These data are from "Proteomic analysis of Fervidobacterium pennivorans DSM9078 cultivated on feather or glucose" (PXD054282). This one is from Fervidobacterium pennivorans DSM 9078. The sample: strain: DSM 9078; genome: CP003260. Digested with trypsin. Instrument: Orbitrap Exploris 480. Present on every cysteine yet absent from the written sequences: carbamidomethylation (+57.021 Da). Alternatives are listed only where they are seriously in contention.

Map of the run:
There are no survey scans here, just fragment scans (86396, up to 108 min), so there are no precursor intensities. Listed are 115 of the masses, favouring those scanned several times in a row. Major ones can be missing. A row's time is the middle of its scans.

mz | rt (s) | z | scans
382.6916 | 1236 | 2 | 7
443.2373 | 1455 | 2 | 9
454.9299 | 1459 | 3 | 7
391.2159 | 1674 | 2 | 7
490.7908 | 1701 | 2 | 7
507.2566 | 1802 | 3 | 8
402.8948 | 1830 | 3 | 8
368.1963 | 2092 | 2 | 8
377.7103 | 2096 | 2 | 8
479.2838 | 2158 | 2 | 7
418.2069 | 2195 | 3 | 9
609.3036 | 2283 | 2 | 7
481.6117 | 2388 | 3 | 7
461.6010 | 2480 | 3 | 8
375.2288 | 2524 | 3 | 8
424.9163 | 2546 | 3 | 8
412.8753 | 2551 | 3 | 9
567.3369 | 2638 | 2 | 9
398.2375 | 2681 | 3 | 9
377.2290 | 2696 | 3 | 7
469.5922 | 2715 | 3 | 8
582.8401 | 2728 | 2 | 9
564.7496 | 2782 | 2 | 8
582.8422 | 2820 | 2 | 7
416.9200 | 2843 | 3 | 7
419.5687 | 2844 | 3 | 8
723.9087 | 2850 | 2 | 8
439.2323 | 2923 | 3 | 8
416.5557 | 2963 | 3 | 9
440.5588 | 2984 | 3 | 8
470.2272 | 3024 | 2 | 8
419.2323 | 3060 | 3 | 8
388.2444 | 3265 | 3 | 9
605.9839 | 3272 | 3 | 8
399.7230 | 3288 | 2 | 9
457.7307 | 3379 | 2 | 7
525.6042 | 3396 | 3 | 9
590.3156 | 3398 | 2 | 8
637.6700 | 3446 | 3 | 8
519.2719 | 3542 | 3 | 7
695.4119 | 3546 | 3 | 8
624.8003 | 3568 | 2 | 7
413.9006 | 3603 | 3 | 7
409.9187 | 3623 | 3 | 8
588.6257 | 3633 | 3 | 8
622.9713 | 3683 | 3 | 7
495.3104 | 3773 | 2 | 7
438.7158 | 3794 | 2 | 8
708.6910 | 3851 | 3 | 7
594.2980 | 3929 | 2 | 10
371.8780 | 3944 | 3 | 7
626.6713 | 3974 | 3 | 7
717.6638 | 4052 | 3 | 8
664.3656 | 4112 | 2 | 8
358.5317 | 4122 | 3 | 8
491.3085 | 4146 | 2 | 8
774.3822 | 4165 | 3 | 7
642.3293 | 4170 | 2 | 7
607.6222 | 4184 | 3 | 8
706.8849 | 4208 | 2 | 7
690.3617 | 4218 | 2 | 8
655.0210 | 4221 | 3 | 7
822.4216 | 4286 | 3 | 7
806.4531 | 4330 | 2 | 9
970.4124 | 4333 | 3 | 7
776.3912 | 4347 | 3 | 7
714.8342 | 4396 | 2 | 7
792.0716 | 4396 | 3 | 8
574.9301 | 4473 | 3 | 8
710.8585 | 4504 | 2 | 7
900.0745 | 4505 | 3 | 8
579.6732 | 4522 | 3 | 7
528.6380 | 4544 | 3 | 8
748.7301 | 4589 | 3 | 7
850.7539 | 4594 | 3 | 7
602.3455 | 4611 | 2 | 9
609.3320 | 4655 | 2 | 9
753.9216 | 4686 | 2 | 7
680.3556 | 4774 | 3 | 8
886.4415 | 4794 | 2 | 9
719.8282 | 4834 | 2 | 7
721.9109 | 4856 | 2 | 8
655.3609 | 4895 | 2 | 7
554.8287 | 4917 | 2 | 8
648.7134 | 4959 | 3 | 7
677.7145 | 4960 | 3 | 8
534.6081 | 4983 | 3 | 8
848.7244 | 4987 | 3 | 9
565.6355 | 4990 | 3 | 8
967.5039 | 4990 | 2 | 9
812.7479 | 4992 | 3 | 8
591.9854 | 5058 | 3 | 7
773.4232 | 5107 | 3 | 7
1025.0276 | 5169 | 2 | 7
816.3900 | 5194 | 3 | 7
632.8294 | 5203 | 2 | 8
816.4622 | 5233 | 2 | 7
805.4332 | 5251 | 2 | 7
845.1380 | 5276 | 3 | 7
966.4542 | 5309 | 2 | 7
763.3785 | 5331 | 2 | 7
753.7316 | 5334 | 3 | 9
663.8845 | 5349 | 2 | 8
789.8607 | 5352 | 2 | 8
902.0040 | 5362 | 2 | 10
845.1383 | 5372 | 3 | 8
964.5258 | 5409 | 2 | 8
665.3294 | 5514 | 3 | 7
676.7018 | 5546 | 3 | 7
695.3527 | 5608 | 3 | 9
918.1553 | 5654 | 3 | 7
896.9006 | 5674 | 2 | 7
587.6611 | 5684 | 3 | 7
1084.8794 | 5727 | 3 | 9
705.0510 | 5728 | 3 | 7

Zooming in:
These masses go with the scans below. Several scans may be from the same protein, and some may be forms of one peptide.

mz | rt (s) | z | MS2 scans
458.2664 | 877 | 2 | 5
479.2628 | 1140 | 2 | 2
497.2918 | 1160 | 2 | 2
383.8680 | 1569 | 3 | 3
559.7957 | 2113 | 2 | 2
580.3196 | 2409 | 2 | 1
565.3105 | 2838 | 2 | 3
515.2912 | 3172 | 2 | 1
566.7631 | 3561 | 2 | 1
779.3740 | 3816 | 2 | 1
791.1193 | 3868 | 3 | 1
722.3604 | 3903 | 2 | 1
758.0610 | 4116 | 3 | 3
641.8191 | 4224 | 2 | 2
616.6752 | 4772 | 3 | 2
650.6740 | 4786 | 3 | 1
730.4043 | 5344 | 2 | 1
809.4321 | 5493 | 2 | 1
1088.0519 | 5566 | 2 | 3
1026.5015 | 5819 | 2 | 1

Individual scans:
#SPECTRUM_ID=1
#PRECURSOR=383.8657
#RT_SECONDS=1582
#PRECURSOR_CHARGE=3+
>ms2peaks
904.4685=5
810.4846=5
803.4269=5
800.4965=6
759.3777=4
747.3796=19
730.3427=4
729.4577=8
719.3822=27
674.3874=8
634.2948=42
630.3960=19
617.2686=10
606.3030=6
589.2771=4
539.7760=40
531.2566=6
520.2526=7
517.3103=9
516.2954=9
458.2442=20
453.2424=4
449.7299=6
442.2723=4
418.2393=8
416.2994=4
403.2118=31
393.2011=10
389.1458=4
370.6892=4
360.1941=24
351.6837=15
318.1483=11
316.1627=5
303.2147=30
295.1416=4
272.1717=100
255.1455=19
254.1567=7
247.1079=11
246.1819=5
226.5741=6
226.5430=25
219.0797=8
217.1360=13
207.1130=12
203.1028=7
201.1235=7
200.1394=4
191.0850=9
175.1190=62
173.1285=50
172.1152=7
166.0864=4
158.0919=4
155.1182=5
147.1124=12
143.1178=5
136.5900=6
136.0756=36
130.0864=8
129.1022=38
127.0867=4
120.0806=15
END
Rank 1: AYRENLMPR 99%
From: Carbohydrate ABC transporter substrate-binding protein, CUT1 family (Ferpe_1016, H9UC82)
Peak labels:
136.08 imm. Y
136.59 y2++
158.09 y1-NH3
175.12 y1
207.11 a2
255.15 y2-NH3
272.17 y2
403.21 y3
449.73 y7-NH3++
458.24 y7++
516.30 y4
520.25 b4
539.78 y8++
606.30 a5
617.27 b5-NH3
634.29 b5
719.38 a6
747.38 b6
759.38 y6
Likely co-fragmented peptide: TVM[Oxidation]AVLVDKR, 3+, precursor 383.22. Ions: b2 201.12, y2 303.21, y3 418.24, y4 517.31, y5 630.40, y6 729.46, y7 800.50

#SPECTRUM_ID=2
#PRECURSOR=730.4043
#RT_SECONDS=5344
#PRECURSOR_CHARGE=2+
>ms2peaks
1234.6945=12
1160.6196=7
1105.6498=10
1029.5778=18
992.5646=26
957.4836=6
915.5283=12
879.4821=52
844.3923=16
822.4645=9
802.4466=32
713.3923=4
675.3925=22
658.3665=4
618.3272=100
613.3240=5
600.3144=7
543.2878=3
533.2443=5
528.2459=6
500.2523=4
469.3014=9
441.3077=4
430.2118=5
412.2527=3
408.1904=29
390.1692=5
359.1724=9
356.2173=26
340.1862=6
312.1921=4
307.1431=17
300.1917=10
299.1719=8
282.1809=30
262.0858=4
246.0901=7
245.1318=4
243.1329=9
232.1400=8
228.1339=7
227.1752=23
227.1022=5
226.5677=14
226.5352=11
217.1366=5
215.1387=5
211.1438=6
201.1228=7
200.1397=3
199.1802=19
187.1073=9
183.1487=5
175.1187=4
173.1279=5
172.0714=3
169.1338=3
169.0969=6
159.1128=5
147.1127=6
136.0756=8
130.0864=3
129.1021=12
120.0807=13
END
Rank 1: VSLMNLAIPITCK 99%
From: Carbohydrate ABC transporter substrate-binding protein, CUT1 family (Ferpe_1016, H9UC82)
Peak labels:
129.10 y1-H2O
130.09 y1-NH3
147.11 y1
159.11 a2
169.10 b2-H2O
173.13 int. SL-CO
183.15 int. IP-CO
187.11 b2
200.14 int. NL-CO
201.12 int. SL
211.14 int. IP
215.14 int. IT
217.14 int. LM-CO
228.13 int. NL
245.13 int. LM
246.09 int. MN
262.09 int. TC
282.18 b3-H2O
299.17 int. NLA
300.19 b3
307.14 y2
312.19 int. PIT
359.17 int. LMN
408.19 y3
412.25 int. NLAI
430.21 int. MNLA
528.25 b5-NH3
600.31 y5-H2O
618.33 y5
802.45 y7
915.53 y8
1029.58 y9
1160.62 y10

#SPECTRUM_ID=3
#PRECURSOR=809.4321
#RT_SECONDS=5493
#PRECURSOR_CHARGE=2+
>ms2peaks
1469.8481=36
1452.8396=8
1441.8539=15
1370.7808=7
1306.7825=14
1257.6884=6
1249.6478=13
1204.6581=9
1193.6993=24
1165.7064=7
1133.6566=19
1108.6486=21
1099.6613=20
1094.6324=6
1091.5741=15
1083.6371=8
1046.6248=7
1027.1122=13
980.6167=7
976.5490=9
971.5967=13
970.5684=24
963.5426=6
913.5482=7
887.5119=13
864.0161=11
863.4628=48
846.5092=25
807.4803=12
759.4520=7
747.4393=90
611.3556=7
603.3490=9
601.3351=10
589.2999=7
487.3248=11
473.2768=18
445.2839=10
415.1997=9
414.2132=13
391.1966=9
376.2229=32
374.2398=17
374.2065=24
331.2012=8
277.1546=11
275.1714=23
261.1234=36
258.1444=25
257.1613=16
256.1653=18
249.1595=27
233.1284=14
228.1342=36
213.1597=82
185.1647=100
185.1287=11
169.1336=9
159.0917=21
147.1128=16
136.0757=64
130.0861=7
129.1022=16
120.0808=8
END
Rank 1: INWLDIPYASAVQK 99%
From: Carbohydrate ABC transporter substrate-binding protein, CUT1 family (Ferpe_1016, H9UC82)
Peak labels:
129.10 y1-H2O
130.09 y1-NH3
136.08 imm. Y
147.11 y1
159.09 imm. W
228.13 b2
257.16 y2-H2O
258.14 y2-NH3
275.17 y2
374.21 int. IPY
374.24 y3
414.21 b3
415.20 int. WLD
589.30 int. PYASAV
603.35 y6
863.46 y8
976.55 y9
1091.57 y10
1204.66 y11
Likely co-fragmented peptide: IVYINVIRQPVSSIVPYIVQK, 3+, precursor 810.15. Ions: b2 213.16, b3 376.22, y4 487.32, y6 747.44, y7 846.51, y9 1046.62, b9 1099.66, y10 1133.66, b13 1469.85

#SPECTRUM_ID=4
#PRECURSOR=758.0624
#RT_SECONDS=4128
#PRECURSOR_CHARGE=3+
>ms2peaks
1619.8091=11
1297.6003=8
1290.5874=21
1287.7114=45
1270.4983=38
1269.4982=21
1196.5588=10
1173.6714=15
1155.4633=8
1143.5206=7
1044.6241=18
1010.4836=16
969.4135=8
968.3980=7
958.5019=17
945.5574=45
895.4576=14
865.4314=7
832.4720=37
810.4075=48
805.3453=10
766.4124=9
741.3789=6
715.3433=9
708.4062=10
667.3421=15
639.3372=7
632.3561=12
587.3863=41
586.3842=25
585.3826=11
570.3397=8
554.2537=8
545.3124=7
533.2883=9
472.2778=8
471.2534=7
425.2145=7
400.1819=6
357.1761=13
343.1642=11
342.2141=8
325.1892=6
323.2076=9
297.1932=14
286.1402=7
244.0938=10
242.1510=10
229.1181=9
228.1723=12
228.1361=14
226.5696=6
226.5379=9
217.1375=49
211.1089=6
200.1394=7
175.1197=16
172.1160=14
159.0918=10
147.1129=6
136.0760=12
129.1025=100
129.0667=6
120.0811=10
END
Rank 1: AGLDPAKPPKTWDEVLEYSR 90%
From: Carbohydrate ABC transporter substrate-binding protein, CUT1 family (Ferpe_1016, H9UC82)
Peak labels:
129.07 b2
136.08 imm. Y
159.09 imm. W
175.12 y1
242.15 b3
286.14 int. GLD
297.19 int. PAK
323.21 int. KPP
357.18 b4
425.21 y3
554.25 y4
667.34 y5
766.41 y6
810.41 y13++
895.46 y7
958.50 y16++
1010.48 y8
1196.56 y9
1297.60 y10
1619.81 y13

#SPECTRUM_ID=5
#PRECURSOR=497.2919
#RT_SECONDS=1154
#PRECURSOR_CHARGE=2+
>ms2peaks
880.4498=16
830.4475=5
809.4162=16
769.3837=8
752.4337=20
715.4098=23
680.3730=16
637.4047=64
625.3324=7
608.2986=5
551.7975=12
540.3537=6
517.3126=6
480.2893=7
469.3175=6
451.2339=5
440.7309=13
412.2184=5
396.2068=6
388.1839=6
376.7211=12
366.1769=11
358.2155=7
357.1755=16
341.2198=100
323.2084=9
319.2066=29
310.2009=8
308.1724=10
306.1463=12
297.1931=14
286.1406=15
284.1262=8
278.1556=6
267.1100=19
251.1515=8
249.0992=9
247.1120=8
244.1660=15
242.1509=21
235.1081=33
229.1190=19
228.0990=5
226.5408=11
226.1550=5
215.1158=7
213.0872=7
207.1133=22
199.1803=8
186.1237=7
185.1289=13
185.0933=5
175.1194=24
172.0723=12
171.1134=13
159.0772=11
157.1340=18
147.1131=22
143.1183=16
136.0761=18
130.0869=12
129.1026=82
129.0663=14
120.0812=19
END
Relative to scan 4, this peptide measures about 1278.60 Da lighter. Recurring here: that scan's b2, b3 and b4. Shifted by that mass, divided by the ion's charge: that scan's y13 to 341.22 (y3 here), y16++ to 319.21 (y6++ here).
Rank 1: AGLDPAKPPK 99%
From: Carbohydrate ABC transporter substrate-binding protein, CUT1 family (Ferpe_1016, H9UC82)
Peak labels:
129.07 b2
129.10 y1-H2O
130.09 y1-NH3
147.11 y1
226.16 y2-H2O
242.15 b3
244.17 y2
284.13 int. DPA
286.14 int. GLD
297.19 int. PAK
319.21 y6++
323.21 y3-H2O
341.22 y3
357.18 b4
376.72 y7++
412.22 int. DPAK
469.32 y4
540.35 y5
637.40 y6
752.43 y7
830.45 b9-NH3

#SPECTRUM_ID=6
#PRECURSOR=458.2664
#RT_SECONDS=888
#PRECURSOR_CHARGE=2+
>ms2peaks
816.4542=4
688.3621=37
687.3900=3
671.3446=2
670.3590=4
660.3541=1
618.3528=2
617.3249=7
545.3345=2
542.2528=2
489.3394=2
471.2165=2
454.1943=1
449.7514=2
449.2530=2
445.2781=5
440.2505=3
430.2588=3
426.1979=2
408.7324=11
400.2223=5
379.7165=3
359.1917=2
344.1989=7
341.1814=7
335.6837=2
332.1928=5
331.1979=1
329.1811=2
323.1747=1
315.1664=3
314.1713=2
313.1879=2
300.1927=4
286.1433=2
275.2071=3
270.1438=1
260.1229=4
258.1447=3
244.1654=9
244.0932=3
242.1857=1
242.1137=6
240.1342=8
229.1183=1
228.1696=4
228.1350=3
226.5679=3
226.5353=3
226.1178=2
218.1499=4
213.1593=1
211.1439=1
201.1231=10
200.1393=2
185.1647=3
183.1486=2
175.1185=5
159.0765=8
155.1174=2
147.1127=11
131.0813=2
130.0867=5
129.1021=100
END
Rank 1: VKAGDLNAK 99%
From: Carbohydrate ABC transporter substrate-binding protein, CUT1 family (Ferpe_1016, H9UC82)
Peak labels:
129.10 y1-H2O
130.09 y1-NH3
147.11 y1
200.14 y2-H2O
201.12 y2-NH3
211.14 b2-NH3
218.15 y2
228.17 b2
244.09 int. AGD
315.17 y3-NH3
332.19 y3
341.18 b7-NH3++
400.22 y8-NH3++
408.73 y8++
445.28 y4
449.75 prec-NH3++
617.32 y6
688.36 y7
816.45 y8

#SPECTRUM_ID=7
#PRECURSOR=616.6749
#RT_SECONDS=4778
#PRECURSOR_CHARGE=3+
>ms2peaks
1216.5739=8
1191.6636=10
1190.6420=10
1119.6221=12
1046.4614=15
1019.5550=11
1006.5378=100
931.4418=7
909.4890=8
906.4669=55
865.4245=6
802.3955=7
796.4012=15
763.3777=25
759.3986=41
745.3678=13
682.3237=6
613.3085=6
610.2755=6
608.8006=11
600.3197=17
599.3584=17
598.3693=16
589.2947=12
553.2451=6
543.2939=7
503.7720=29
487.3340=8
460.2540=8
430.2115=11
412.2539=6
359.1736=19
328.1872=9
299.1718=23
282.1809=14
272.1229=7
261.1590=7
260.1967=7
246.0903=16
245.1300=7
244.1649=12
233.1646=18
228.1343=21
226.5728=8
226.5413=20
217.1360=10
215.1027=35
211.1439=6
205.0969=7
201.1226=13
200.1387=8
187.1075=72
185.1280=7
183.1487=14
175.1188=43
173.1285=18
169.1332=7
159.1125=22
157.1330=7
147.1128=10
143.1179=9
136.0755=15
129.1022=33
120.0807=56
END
Compared with scan 2, the neutral mass is about 388.21 Da heavier. Recurring here: scan 2's b2 and y1. Shifted by that mass: scan 2's y3 to 796.40 (y6 here), y5 to 1006.54 (y8 here).
Rank 1: VSLMNLAIPITCKYPK 99%
From: Carbohydrate ABC transporter substrate-binding protein, CUT1 family (Ferpe_1016, H9UC82)
Peak labels:
129.10 y1-H2O
136.08 imm. Y
147.11 y1
159.11 a2
187.11 b2
244.16 y2
282.18 b3-H2O
299.17 int. NLA
359.17 int. LMN
412.25 int. NLAI
430.21 int. MNLA
503.77 y8++
553.25 int. TCKY
600.32 int. PITCK
763.38 int. PITCKY
796.40 y6
909.49 y7
1006.54 y8
1119.62 y9
Likely co-fragmented peptide: DVIFGIEGVER, 2+, precursor 617.33. Ions: y1 175.12, b2 215.10, b3 328.19, y4 460.25, y5 589.29, y7 759.40, y8 906.47, y9 1019.56

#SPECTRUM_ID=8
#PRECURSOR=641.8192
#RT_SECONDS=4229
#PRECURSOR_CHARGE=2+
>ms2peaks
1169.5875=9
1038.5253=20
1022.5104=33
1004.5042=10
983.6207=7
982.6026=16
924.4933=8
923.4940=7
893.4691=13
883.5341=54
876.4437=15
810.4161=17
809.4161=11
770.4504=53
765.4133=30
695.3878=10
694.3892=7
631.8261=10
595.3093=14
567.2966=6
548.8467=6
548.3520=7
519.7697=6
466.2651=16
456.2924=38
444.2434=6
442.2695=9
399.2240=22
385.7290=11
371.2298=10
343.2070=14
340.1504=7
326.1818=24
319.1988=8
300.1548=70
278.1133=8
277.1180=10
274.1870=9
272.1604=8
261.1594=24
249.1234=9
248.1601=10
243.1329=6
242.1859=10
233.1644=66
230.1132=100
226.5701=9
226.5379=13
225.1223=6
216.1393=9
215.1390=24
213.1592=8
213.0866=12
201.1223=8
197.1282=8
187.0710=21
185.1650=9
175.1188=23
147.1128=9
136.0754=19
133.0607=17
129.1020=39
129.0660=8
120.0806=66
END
Rank 1: SKLDIYGFEPN 60%
From: Carbohydrate ABC transporter substrate-binding protein, CUT1 family (Ferpe_1016, H9UC82), if the peptide is right
Peak labels:
120.08 imm. F
133.06 y1
136.08 imm. Y
213.09 y2-NH3
230.11 y2
444.24 b4
924.49 b8

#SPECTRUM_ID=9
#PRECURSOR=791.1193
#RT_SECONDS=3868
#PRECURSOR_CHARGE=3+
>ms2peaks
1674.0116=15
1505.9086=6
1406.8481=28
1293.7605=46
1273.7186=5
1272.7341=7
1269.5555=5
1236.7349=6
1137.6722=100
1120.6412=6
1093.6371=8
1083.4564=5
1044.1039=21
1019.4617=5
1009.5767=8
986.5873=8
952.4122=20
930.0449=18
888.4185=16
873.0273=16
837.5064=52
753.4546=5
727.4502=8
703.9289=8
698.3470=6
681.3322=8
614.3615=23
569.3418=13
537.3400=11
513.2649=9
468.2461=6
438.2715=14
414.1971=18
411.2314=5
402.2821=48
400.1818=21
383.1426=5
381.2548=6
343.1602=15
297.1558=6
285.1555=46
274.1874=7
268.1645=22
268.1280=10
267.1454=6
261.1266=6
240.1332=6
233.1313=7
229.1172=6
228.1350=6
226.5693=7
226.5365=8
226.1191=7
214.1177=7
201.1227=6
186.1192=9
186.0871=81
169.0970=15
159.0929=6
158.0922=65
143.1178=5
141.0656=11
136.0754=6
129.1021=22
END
Rank 1: NAVDLNAPAVIGVPANKLPDVRK 99%
From: Carbohydrate ABC transporter substrate-binding protein, CUT1 family (Ferpe_1016, H9UC82)
Peak labels:
129.10 y1-H2O
158.09 a2
169.10 int. AP
186.09 b2
201.12 int. DL-CO
228.14 int. LN
229.12 int. DL
240.13 int. APA
267.15 b3-H2O
268.13 b3-NH3
268.16 int. PAV
285.16 b3
343.16 int. DLN
400.18 b4
402.28 y3
411.23 int. PANK
414.20 int. DLNA
438.27 int. PAVIG
513.26 b5
537.34 int. PAVIGV
569.34 y10++
614.36 y5
698.35 b7
703.93 y13++
727.45 y6
753.45 y14++
837.51 y16++
873.03 y17++
930.04 y18++
986.59 y19++
1044.10 y20++
1093.64 y21++
1120.64 y10-NH3
1137.67 y10
1236.73 y11
1293.76 y12
1406.85 y13
1505.91 y14
1674.01 y16

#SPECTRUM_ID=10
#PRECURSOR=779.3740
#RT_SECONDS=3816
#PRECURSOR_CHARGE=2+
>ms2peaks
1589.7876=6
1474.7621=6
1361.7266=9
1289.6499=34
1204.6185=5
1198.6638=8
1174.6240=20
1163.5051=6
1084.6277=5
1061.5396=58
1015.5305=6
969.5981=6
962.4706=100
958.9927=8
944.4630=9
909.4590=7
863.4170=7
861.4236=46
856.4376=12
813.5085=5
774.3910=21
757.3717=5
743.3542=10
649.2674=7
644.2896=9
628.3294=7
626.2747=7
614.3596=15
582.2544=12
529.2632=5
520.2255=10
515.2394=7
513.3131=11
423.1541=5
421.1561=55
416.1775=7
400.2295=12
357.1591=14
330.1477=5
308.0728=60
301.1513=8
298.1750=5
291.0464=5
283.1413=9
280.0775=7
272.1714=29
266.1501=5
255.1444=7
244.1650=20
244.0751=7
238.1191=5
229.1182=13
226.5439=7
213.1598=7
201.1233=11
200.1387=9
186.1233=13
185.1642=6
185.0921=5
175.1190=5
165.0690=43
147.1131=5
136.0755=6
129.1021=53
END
Rank 1: none found
Several fragments fit a peptide of similar m/z: M[Oxidation]CLVEVDGKDIVTSCTLQPR, 3+, precursor 779.71. Ions: y1 175.12, y2 272.17, b2 308.07, y3 400.23, b3 421.16, y4 513.31, b4 520.23, y5 614.36, b5 649.27, y6 774.39, y7 861.42, y8 962.47, y9 1061.54, b10 1163.51, y10 1174.62, y11 1289.65, y13 1474.76, y14 1589.79

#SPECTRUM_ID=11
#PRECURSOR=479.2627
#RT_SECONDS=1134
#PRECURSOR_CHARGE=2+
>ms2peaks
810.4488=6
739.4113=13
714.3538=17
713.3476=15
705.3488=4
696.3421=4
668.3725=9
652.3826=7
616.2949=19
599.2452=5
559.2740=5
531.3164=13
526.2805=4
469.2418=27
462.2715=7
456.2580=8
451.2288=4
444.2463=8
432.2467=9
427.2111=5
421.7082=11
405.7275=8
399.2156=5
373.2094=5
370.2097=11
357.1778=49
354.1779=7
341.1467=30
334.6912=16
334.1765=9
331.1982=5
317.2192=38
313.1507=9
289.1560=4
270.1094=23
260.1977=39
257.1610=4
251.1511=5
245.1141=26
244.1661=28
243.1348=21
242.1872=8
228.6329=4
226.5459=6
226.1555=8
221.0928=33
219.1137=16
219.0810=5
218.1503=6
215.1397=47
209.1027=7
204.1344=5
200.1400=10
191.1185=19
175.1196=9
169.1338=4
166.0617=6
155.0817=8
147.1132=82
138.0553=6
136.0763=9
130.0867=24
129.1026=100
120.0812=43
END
Rank 1: FAAHVTSPK 99%
From: Carbohydrate ABC transporter substrate-binding protein, CUT1 family (Ferpe_1016, H9UC82)
Peak labels:
120.08 imm. F
129.10 y1-H2O
130.09 y1-NH3
147.11 y1
191.12 a2
219.11 b2
226.16 y2-H2O
244.17 y2
331.20 y3
334.69 y6++
370.21 y7++
399.22 a4
405.73 y8++
427.21 b4
432.25 y4
526.28 b5
531.32 y5
668.37 y6
696.34 b7-H2O
714.35 b7
739.41 y7
810.45 y8

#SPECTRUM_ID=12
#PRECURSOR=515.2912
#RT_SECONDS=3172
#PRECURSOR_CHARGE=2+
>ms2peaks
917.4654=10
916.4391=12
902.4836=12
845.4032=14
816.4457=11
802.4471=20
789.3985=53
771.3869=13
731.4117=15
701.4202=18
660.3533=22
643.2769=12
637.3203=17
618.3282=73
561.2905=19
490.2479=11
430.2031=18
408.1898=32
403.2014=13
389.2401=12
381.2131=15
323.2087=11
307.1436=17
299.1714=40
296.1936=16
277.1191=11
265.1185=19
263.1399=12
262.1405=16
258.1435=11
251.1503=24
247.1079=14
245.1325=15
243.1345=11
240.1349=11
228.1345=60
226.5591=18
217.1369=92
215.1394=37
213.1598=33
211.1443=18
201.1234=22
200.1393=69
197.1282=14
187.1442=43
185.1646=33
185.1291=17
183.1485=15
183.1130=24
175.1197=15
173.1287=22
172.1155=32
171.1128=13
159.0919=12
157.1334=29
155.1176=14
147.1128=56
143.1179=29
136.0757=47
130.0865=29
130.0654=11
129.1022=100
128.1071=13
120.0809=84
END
Against scan 2, the neutral mass is about 430.23 Da lighter. Recurring here: scan 2's y1, y2, y3, y5 and y7.
Rank 1: NLAIPITCK 99%
From: Carbohydrate ABC transporter substrate-binding protein, CUT1 family (Ferpe_1016, H9UC82)
Peak labels:
129.10 y1-H2O
130.09 y1-NH3
147.11 y1
200.14 a2
228.13 b2
299.17 b3
307.14 y2
408.19 y3
618.33 y5
731.41 y6
802.45 y7

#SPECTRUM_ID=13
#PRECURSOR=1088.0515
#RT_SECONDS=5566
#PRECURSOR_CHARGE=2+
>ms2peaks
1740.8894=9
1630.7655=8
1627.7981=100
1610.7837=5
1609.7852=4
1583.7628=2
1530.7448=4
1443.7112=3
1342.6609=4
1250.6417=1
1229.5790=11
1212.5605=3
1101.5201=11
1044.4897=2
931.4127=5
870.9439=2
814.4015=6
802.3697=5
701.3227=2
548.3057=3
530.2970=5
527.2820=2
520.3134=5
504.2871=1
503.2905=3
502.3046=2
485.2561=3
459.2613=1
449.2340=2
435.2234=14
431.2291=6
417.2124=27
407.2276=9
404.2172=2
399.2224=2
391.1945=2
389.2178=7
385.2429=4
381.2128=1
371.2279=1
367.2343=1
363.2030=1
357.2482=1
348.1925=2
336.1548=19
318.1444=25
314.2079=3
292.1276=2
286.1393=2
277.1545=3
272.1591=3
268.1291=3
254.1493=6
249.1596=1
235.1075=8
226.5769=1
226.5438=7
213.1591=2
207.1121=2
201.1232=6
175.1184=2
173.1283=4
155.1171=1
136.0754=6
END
Rank 1: YATVIPSTIQGLETSEYFR 99%
From: Carbohydrate ABC transporter substrate-binding protein, CUT1 family (Ferpe_1016, H9UC82)
Peak labels:
136.08 imm. Y
173.13 int. TV-CO
175.12 y1
201.12 int. TV
207.11 a2
213.16 int. VI
235.11 b2
254.15 int. ATV-H2O
268.13 int. PST-H2O
272.16 int. ATV
286.14 int. PST
314.21 int. TVI
318.14 b3-H2O
336.15 b3
385.24 int. ATVI
399.22 int. IPST
407.23 a4
417.21 b4-H2O
435.22 b4
485.26 y3
520.31 a5
527.28 int. PSTIQ
530.30 b5-H2O
548.31 b5
701.32 y5
802.37 y6
814.40 y14++
870.94 y15++
931.41 y7
1044.49 y8
1101.52 y9
1212.56 y10-NH3
1229.58 y10
1342.66 y11
1443.71 y12
1530.74 y13
1609.79 y14-H2O
1610.78 y14-NH3
1627.80 y14
1740.89 y15

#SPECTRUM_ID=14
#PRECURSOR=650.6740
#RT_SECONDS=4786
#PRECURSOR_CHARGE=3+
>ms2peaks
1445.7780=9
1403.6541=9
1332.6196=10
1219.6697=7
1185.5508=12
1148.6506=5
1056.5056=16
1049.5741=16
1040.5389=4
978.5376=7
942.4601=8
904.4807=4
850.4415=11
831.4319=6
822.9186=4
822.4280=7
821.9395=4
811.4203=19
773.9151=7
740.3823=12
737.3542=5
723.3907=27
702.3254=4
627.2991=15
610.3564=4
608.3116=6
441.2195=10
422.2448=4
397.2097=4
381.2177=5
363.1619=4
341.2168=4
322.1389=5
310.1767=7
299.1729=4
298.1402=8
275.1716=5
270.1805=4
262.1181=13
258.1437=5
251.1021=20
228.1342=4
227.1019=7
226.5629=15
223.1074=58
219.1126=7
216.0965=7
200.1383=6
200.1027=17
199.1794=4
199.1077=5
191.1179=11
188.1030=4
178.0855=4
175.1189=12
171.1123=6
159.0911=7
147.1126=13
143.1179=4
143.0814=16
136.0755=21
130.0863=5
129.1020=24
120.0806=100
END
Rank 1: AAFNTPEAVAKLEWFQK 99%
From: Carbohydrate ABC transporter substrate-binding protein, CUT1 family (Ferpe_1016, H9UC82)
Peak labels:
120.08 imm. F
129.10 y1-H2O
130.09 y1-NH3
143.08 b2
147.11 y1
159.09 imm. W
258.14 y2-NH3
275.17 y2
298.14 int. PEA
397.21 int. PEAV
422.24 y3
608.31 y4
610.36 y10++
723.39 y12++
737.35 y5
773.92 y13++
821.94 y14-H2O++
822.43 y14-NH3++
850.44 y6
904.48 y15++
978.54 y7
1049.57 y8
1148.65 y9
1219.67 y10
1445.78 y12
Likely co-fragmented peptide: SYAQVAFENMALWHER, 3+, precursor 651.31. Ions: y1 175.12, b2 251.10, b3 322.14, y3 441.22, y4 627.30, y5 740.38, y6 811.42, y7 942.46, y8 1056.51, y9 1185.55, y10 1332.62, y11 1403.65

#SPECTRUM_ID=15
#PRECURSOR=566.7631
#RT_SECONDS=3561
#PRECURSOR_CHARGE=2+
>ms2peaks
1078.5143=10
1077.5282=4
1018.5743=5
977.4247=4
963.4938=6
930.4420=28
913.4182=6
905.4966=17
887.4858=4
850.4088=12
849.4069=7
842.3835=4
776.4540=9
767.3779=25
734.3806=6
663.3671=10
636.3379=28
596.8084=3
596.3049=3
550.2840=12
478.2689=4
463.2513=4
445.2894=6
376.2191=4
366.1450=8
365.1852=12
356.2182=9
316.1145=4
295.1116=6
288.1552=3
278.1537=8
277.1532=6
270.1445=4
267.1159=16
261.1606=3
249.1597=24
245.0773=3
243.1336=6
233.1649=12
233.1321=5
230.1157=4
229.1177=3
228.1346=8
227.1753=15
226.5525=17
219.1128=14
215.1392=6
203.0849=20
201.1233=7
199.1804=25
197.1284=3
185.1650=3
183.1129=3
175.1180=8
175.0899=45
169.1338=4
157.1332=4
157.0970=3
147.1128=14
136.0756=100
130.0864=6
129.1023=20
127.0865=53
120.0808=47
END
Rank 1: AMYMASLSMK 99%
From: Carbohydrate ABC transporter substrate-binding protein, CUT1 family (Ferpe_1016, H9UC82)
Peak labels:
129.10 y1-H2O
130.09 y1-NH3
136.08 imm. Y
147.11 y1
175.09 a2
203.08 b2
270.14 int. SLS-H2O
278.15 y2
288.16 int. SLS
365.19 y3
366.15 b3
478.27 y4
636.34 y6
767.38 y7
913.42 y8-NH3
930.44 y8
Likely co-fragmented peptide: ILEILSSTQK, 2+, precursor 566.33. Ions: b2 227.18, b3 356.22, y3 376.22, y4 463.25, y5 550.28, y6 663.37, y7 776.45, y8 905.50, y9 1018.57

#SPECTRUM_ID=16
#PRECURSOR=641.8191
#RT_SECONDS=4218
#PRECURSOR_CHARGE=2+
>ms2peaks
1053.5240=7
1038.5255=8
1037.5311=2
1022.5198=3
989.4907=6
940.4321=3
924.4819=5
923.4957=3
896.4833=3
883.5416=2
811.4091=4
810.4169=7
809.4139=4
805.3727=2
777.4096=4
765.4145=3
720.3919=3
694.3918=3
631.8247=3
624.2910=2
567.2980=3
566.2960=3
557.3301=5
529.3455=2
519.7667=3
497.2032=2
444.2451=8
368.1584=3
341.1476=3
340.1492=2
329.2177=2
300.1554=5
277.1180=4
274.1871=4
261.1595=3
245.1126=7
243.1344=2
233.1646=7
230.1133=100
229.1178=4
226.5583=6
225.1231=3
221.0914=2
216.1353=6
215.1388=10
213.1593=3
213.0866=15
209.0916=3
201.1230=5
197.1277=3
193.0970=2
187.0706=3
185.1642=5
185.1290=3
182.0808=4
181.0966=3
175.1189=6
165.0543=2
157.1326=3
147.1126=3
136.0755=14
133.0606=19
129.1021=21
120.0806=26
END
Rank 1: SKLDIYGFEPN 99%
From: Carbohydrate ABC transporter substrate-binding protein, CUT1 family (Ferpe_1016, H9UC82)
Peak labels:
120.08 imm. F
133.06 y1
136.08 imm. Y
193.10 int. YG-CO
201.12 int. LD-CO
213.09 y2-NH3
216.14 b2
221.09 int. YG
229.12 int. LD
230.11 y2
277.12 int. FE
329.22 b3
341.15 y3-H2O
368.16 int. YGF
444.25 b4
497.20 int. YGFE
557.33 b5
720.39 b6
777.41 b7
896.48 a8
924.48 b8
1053.52 b9

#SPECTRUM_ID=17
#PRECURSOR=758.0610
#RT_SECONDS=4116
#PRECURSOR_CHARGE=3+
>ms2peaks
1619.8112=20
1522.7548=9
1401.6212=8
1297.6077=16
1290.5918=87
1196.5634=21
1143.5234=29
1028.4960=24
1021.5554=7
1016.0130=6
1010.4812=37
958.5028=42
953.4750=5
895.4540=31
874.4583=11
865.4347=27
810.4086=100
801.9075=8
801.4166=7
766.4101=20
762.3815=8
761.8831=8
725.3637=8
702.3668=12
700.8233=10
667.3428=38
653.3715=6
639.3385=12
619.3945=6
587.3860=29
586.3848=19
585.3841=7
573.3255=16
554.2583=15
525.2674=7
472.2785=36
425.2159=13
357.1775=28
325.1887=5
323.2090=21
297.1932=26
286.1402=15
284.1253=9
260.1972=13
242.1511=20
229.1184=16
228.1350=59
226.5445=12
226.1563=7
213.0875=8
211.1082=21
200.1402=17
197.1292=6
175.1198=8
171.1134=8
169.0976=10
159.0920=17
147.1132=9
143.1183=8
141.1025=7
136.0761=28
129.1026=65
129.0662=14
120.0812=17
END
The same precursor as scan 4 and at about the same time. The peaks in common include scan 4's y6, y7, y8, y9, y10, y13, y13++ and y16++.
Rank 1: AGLDPAKPPKTWDEVLEYSR 99%
From: Carbohydrate ABC transporter substrate-binding protein, CUT1 family (Ferpe_1016, H9UC82)
Peak labels:
129.07 b2
136.08 imm. Y
141.10 int. PA-CO
143.12 int. GL-CO
159.09 imm. W
169.10 int. PA
171.11 int. GL
175.12 y1
200.14 int. AK
213.09 int. DP
226.16 int. KP
229.12 int. LD
242.15 b3
284.13 int. DPA
286.14 int. GLD
297.19 int. PAK
323.21 int. KPP
357.18 b4
425.22 y3
525.27 b6
554.26 y4
619.39 int. PAKPPK
667.34 y5
725.36 int. PPKTWD
761.88 y12++
762.38 y12++ isotope
766.41 y6
810.41 y13++
874.46 y14++
895.45 y7
958.50 y16++
1010.48 y8
1016.01 y17++
1196.56 y9
1297.61 y10
1522.75 y12
1619.81 y13

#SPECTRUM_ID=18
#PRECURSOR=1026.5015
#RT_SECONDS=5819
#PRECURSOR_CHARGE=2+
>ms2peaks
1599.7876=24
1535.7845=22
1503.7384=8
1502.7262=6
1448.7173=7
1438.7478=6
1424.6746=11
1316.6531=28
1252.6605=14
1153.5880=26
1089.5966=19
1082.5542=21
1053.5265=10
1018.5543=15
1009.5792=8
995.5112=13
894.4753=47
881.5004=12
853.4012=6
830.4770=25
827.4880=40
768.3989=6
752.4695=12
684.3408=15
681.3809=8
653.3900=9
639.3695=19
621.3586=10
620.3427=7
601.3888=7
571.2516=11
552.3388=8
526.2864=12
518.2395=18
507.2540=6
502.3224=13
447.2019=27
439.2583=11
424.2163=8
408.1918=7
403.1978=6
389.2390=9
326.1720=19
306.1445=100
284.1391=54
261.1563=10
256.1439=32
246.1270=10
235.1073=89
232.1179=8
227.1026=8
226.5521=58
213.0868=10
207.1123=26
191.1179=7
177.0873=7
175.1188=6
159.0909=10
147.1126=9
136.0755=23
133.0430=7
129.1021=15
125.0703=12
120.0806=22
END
Rank 1: AYAFPWYASTPILM[Oxidation]YNK 99%
From: Carbohydrate ABC transporter substrate-binding protein, CUT1 family (Ferpe_1016, H9UC82)
Peak labels:
120.08 imm. F
129.10 y1-H2O
136.08 imm. Y
147.11 y1
159.09 imm. W
207.11 a2
235.11 b2
256.14 int. PW-CO
261.16 y2
284.14 int. PW
306.14 b3
424.22 y3
447.20 int. PWY
507.25 y4-CH4SO
518.24 int. PWYA
571.25 y4
620.34 y5-CH4SO
684.34 y5
830.48 y7-CH4SO
894.48 y7
995.51 y8
1018.55 y9-CH4SO
1082.55 y9
1089.60 y10-CH4SO
1153.59 y10
1252.66 y11-CH4SO
1316.65 y11
1502.73 y12
1503.74 y12 isotope
1535.78 y13-CH4SO
1599.79 y13

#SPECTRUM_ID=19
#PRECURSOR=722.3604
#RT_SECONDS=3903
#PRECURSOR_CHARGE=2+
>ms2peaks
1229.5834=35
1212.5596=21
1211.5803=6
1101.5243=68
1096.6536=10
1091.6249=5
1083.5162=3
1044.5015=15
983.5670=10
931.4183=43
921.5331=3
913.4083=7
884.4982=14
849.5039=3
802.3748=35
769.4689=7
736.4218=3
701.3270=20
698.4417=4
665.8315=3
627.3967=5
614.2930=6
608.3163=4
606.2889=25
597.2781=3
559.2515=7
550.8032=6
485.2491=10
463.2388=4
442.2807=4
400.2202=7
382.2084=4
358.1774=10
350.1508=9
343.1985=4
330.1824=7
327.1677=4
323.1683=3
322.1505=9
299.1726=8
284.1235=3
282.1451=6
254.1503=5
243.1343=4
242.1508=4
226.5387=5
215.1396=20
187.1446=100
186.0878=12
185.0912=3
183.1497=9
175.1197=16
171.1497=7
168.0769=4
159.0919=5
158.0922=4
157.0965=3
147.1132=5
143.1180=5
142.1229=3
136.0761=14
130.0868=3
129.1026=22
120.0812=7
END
Compared with scan 13, the neutral mass is about 731.38 Da lighter. Recurring here: that scan's y1, y3, y5, y6, y7, y8, y9 and y10.
Rank 1: TIQGLETSEYFR 99%
From: Carbohydrate ABC transporter substrate-binding protein, CUT1 family (Ferpe_1016, H9UC82)
Peak labels:
120.08 imm. F
136.08 imm. Y
158.09 y1-NH3
175.12 y1
186.09 int. QG
187.14 a2
215.14 b2
242.15 int. IQ
243.13 int. LE
299.17 int. IQG
343.20 b3
382.21 b4-H2O
400.22 b4
485.25 y3
606.29 y10-H2O++
614.29 y4
701.33 y5
802.37 y6
913.41 y7-H2O
931.42 y7
1044.50 y8
1083.52 y9-H2O
1101.52 y9
1211.58 y10-H2O
1212.56 y10-NH3
1229.58 y10

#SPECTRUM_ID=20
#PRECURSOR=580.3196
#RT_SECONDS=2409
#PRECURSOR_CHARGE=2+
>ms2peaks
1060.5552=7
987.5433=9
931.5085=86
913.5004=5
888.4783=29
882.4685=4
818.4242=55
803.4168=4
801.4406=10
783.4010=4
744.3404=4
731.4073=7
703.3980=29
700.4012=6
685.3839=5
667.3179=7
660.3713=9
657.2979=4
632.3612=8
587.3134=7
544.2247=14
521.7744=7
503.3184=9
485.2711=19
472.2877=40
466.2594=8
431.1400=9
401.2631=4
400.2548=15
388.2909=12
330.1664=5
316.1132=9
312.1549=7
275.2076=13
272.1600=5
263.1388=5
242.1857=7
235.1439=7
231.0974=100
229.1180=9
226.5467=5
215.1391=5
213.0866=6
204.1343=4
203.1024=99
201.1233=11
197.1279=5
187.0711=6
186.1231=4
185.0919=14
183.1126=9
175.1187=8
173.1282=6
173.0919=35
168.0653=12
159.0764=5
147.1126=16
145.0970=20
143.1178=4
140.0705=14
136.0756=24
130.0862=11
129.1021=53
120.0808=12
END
Rank 1: VTEVAPYPVGK 90%
From: Carbohydrate ABC transporter substrate-binding protein, CUT1 family (Ferpe_1016, H9UC82)
Peak labels:
129.10 y1-H2O
130.09 y1-NH3
136.08 imm. Y
147.11 y1
173.13 a2
183.11 b2-H2O
186.12 y2-H2O
201.12 b2
204.13 y2
312.15 b3-H2O
330.17 b3
400.25 y4
660.37 y6
731.41 y7

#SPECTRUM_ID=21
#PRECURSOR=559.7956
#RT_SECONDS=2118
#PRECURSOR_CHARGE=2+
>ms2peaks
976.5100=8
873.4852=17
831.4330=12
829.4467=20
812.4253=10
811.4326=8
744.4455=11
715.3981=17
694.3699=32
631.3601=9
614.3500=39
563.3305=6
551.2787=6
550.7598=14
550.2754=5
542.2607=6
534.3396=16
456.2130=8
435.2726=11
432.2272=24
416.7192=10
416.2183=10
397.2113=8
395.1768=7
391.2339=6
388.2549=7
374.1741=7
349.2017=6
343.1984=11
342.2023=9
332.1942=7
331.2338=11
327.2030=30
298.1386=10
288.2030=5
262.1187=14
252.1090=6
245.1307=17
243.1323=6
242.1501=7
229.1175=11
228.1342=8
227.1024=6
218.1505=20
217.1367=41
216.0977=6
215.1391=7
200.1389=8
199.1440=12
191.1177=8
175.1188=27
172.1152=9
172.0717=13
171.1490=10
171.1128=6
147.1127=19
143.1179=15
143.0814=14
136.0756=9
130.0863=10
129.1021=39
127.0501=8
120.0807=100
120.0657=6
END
Against scan 14, this peptide measures about 831.42 Da lighter. The peaks in common include that scan's b2 and y1. Shifted by that mass: scan 14's y8 to 218.15 (y2 here), y10 to 388.25 (y4 here), y12 to 614.35 (y6 here).
Rank 1: AAFNTPEAVAK 99%
From: Carbohydrate ABC transporter substrate-binding protein, CUT1 family (Ferpe_1016, H9UC82)
Peak labels:
120.08 imm. F
129.10 y1-H2O
130.09 y1-NH3
143.08 b2
147.11 y1
200.14 y2-H2O
218.15 y2
242.15 int. AVA
298.14 int. PEA
388.25 y4
397.21 int. PEAV
551.28 prec-NH3++
614.35 y6
715.40 y7
811.43 y8-H2O
829.45 y8
976.51 y9

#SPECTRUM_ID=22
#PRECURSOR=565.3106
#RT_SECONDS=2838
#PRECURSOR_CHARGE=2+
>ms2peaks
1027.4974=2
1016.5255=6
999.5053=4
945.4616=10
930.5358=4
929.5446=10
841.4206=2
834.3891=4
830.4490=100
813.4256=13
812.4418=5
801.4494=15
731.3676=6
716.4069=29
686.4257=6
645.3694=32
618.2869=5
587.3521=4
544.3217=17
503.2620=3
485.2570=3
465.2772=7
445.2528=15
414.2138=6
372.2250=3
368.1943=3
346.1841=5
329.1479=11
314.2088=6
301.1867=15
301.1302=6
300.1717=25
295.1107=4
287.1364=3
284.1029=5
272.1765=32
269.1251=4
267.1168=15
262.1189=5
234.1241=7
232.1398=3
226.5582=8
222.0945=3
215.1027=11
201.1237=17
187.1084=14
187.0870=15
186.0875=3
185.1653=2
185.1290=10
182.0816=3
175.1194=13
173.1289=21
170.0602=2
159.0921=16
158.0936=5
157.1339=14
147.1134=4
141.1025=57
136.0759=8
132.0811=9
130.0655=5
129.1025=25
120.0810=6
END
Rank 1: LWNATVVNGR 99%
From: Carbohydrate ABC transporter substrate-binding protein, CUT1 family (Ferpe_1016, H9UC82)
Peak labels:
158.09 y1-NH3
159.09 imm. W
173.13 int. TV-CO
175.12 y1
186.09 int. NA
201.12 int. TV
232.14 y2
269.13 int. NAT-H2O
272.18 a2
287.14 int. NAT
300.17 b2
301.13 int. WN
346.18 y3
414.21 b3
445.25 y4
485.26 b4
544.32 y5
645.37 y6
716.41 y7
812.44 y8-H2O
813.43 y8-NH3
830.45 y8
999.51 y9-NH3
1016.53 y9
Likely co-fragmented peptide: AIDVIDEAGAR, 2+, precursor 565.30. Ions: b2 185.13, y5 503.26, y6 618.29, y7 731.37, y9 945.46

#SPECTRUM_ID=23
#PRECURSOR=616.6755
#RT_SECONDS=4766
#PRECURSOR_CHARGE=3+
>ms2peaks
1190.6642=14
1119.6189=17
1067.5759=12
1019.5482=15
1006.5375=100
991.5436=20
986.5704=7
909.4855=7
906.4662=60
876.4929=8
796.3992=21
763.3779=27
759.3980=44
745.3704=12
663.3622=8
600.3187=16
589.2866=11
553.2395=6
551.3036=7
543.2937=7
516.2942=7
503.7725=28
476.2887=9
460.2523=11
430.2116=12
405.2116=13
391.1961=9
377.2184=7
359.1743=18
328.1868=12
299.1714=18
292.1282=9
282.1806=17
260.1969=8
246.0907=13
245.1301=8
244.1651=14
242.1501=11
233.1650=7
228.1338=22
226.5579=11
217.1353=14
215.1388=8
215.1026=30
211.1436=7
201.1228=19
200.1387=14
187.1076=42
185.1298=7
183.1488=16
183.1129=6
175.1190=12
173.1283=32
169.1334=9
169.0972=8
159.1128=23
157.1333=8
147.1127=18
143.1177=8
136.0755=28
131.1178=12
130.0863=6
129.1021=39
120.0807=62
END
The same precursor as scan 7 and at about the same time. Recurring here: that scan's b2, y1, y2, y6, y7, y8, y8++ and y9.
Rank 1: VSLMNLAIPITCKYPK 99%
From: Carbohydrate ABC transporter substrate-binding protein, CUT1 family (Ferpe_1016, H9UC82)
Peak labels:
129.10 y1-H2O
130.09 y1-NH3
136.08 imm. Y
147.11 y1
159.11 a2
169.10 b2-H2O
187.11 b2
244.17 y2
282.18 b3-H2O
299.17 int. NLA
359.17 int. LMN
430.21 int. MNLA
503.77 y8++
551.30 y9-H2O++
553.24 int. TCKY
600.32 int. PITCK
763.38 int. PITCKY
796.40 y6
909.49 y7
1006.54 y8
1119.62 y9
1190.66 y10
Likely co-fragmented peptide: DVIFGIEGVER, 2+, precursor 617.33. Ions: y1 175.12, b2 215.10, b3 328.19, y4 460.25, y7 759.40, y8 906.47, y9 1019.55

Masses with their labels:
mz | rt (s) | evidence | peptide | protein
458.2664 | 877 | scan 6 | VKAGDLNAK | Carbohydrate ABC transporter substrate-binding protein, CUT1 family (H9UC82)
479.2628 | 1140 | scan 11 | FAAHVTSPK | Carbohydrate ABC transporter substrate-binding protein, CUT1 family (H9UC82)
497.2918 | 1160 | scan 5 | AGLDPAKPPK | Carbohydrate ABC transporter substrate-binding protein, CUT1 family (H9UC82)
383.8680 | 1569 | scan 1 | AYRENLMPR | Carbohydrate ABC transporter substrate-binding protein, CUT1 family (H9UC82)
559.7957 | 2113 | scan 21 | AAFNTPEAVAK | Carbohydrate ABC transporter substrate-binding protein, CUT1 family (H9UC82)
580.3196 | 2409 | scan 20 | VTEVAPYPVGK | Carbohydrate ABC transporter substrate-binding protein, CUT1 family (H9UC82)
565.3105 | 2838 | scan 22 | LWNATVVNGR | Carbohydrate ABC transporter substrate-binding protein, CUT1 family (H9UC82)
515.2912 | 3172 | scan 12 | NLAIPITCK | Carbohydrate ABC transporter substrate-binding protein, CUT1 family (H9UC82)
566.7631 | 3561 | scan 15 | AMYMASLSMK | Carbohydrate ABC transporter substrate-binding protein, CUT1 family (H9UC82)
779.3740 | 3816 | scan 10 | unassigned | -
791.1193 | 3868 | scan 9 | NAVDLNAPAVIGVPANKLPDVRK | Carbohydrate ABC transporter substrate-binding protein, CUT1 family (H9UC82)
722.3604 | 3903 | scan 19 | TIQGLETSEYFR | Carbohydrate ABC transporter substrate-binding protein, CUT1 family (H9UC82)
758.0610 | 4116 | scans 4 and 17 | AGLDPAKPPKTWDEVLEYSR | Carbohydrate ABC transporter substrate-binding protein, CUT1 family (H9UC82)
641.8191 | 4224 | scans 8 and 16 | SKLDIYGFEPN | Carbohydrate ABC transporter substrate-binding protein, CUT1 family (H9UC82)
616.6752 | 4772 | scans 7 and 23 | VSLMNLAIPITCKYPK | Carbohydrate ABC transporter substrate-binding protein, CUT1 family (H9UC82)
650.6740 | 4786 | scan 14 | AAFNTPEAVAKLEWFQK | Carbohydrate ABC transporter substrate-binding protein, CUT1 family (H9UC82)
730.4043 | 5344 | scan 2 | VSLMNLAIPITCK | Carbohydrate ABC transporter substrate-binding protein, CUT1 family (H9UC82)
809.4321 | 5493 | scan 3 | INWLDIPYASAVQK | Carbohydrate ABC transporter substrate-binding protein, CUT1 family (H9UC82)
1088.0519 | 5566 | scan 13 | YATVIPSTIQGLETSEYFR | Carbohydrate ABC transporter substrate-binding protein, CUT1 family (H9UC82)
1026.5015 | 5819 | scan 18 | AYAFPWYASTPILM[Oxidation]YNK | Carbohydrate ABC transporter substrate-binding protein, CUT1 family (H9UC82)

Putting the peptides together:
- Scans 1, 2, 3, 4, 5, 6, 7, 9, 11, 12, 13, 14, 15, 16, 17, 18, 19, 20, 21, 22 and 23: 19 peptides of Carbohydrate ABC transporter substrate-binding protein, CUT1 family (Ferpe_1016, H9UC82). These scans cover residues 54-67, 116-142, 148-167, 171-181, 203-228, 268-278, 284-299, 304-312, 320-338 and 341-382 of its 415 residues. Scan 8 may belong here too.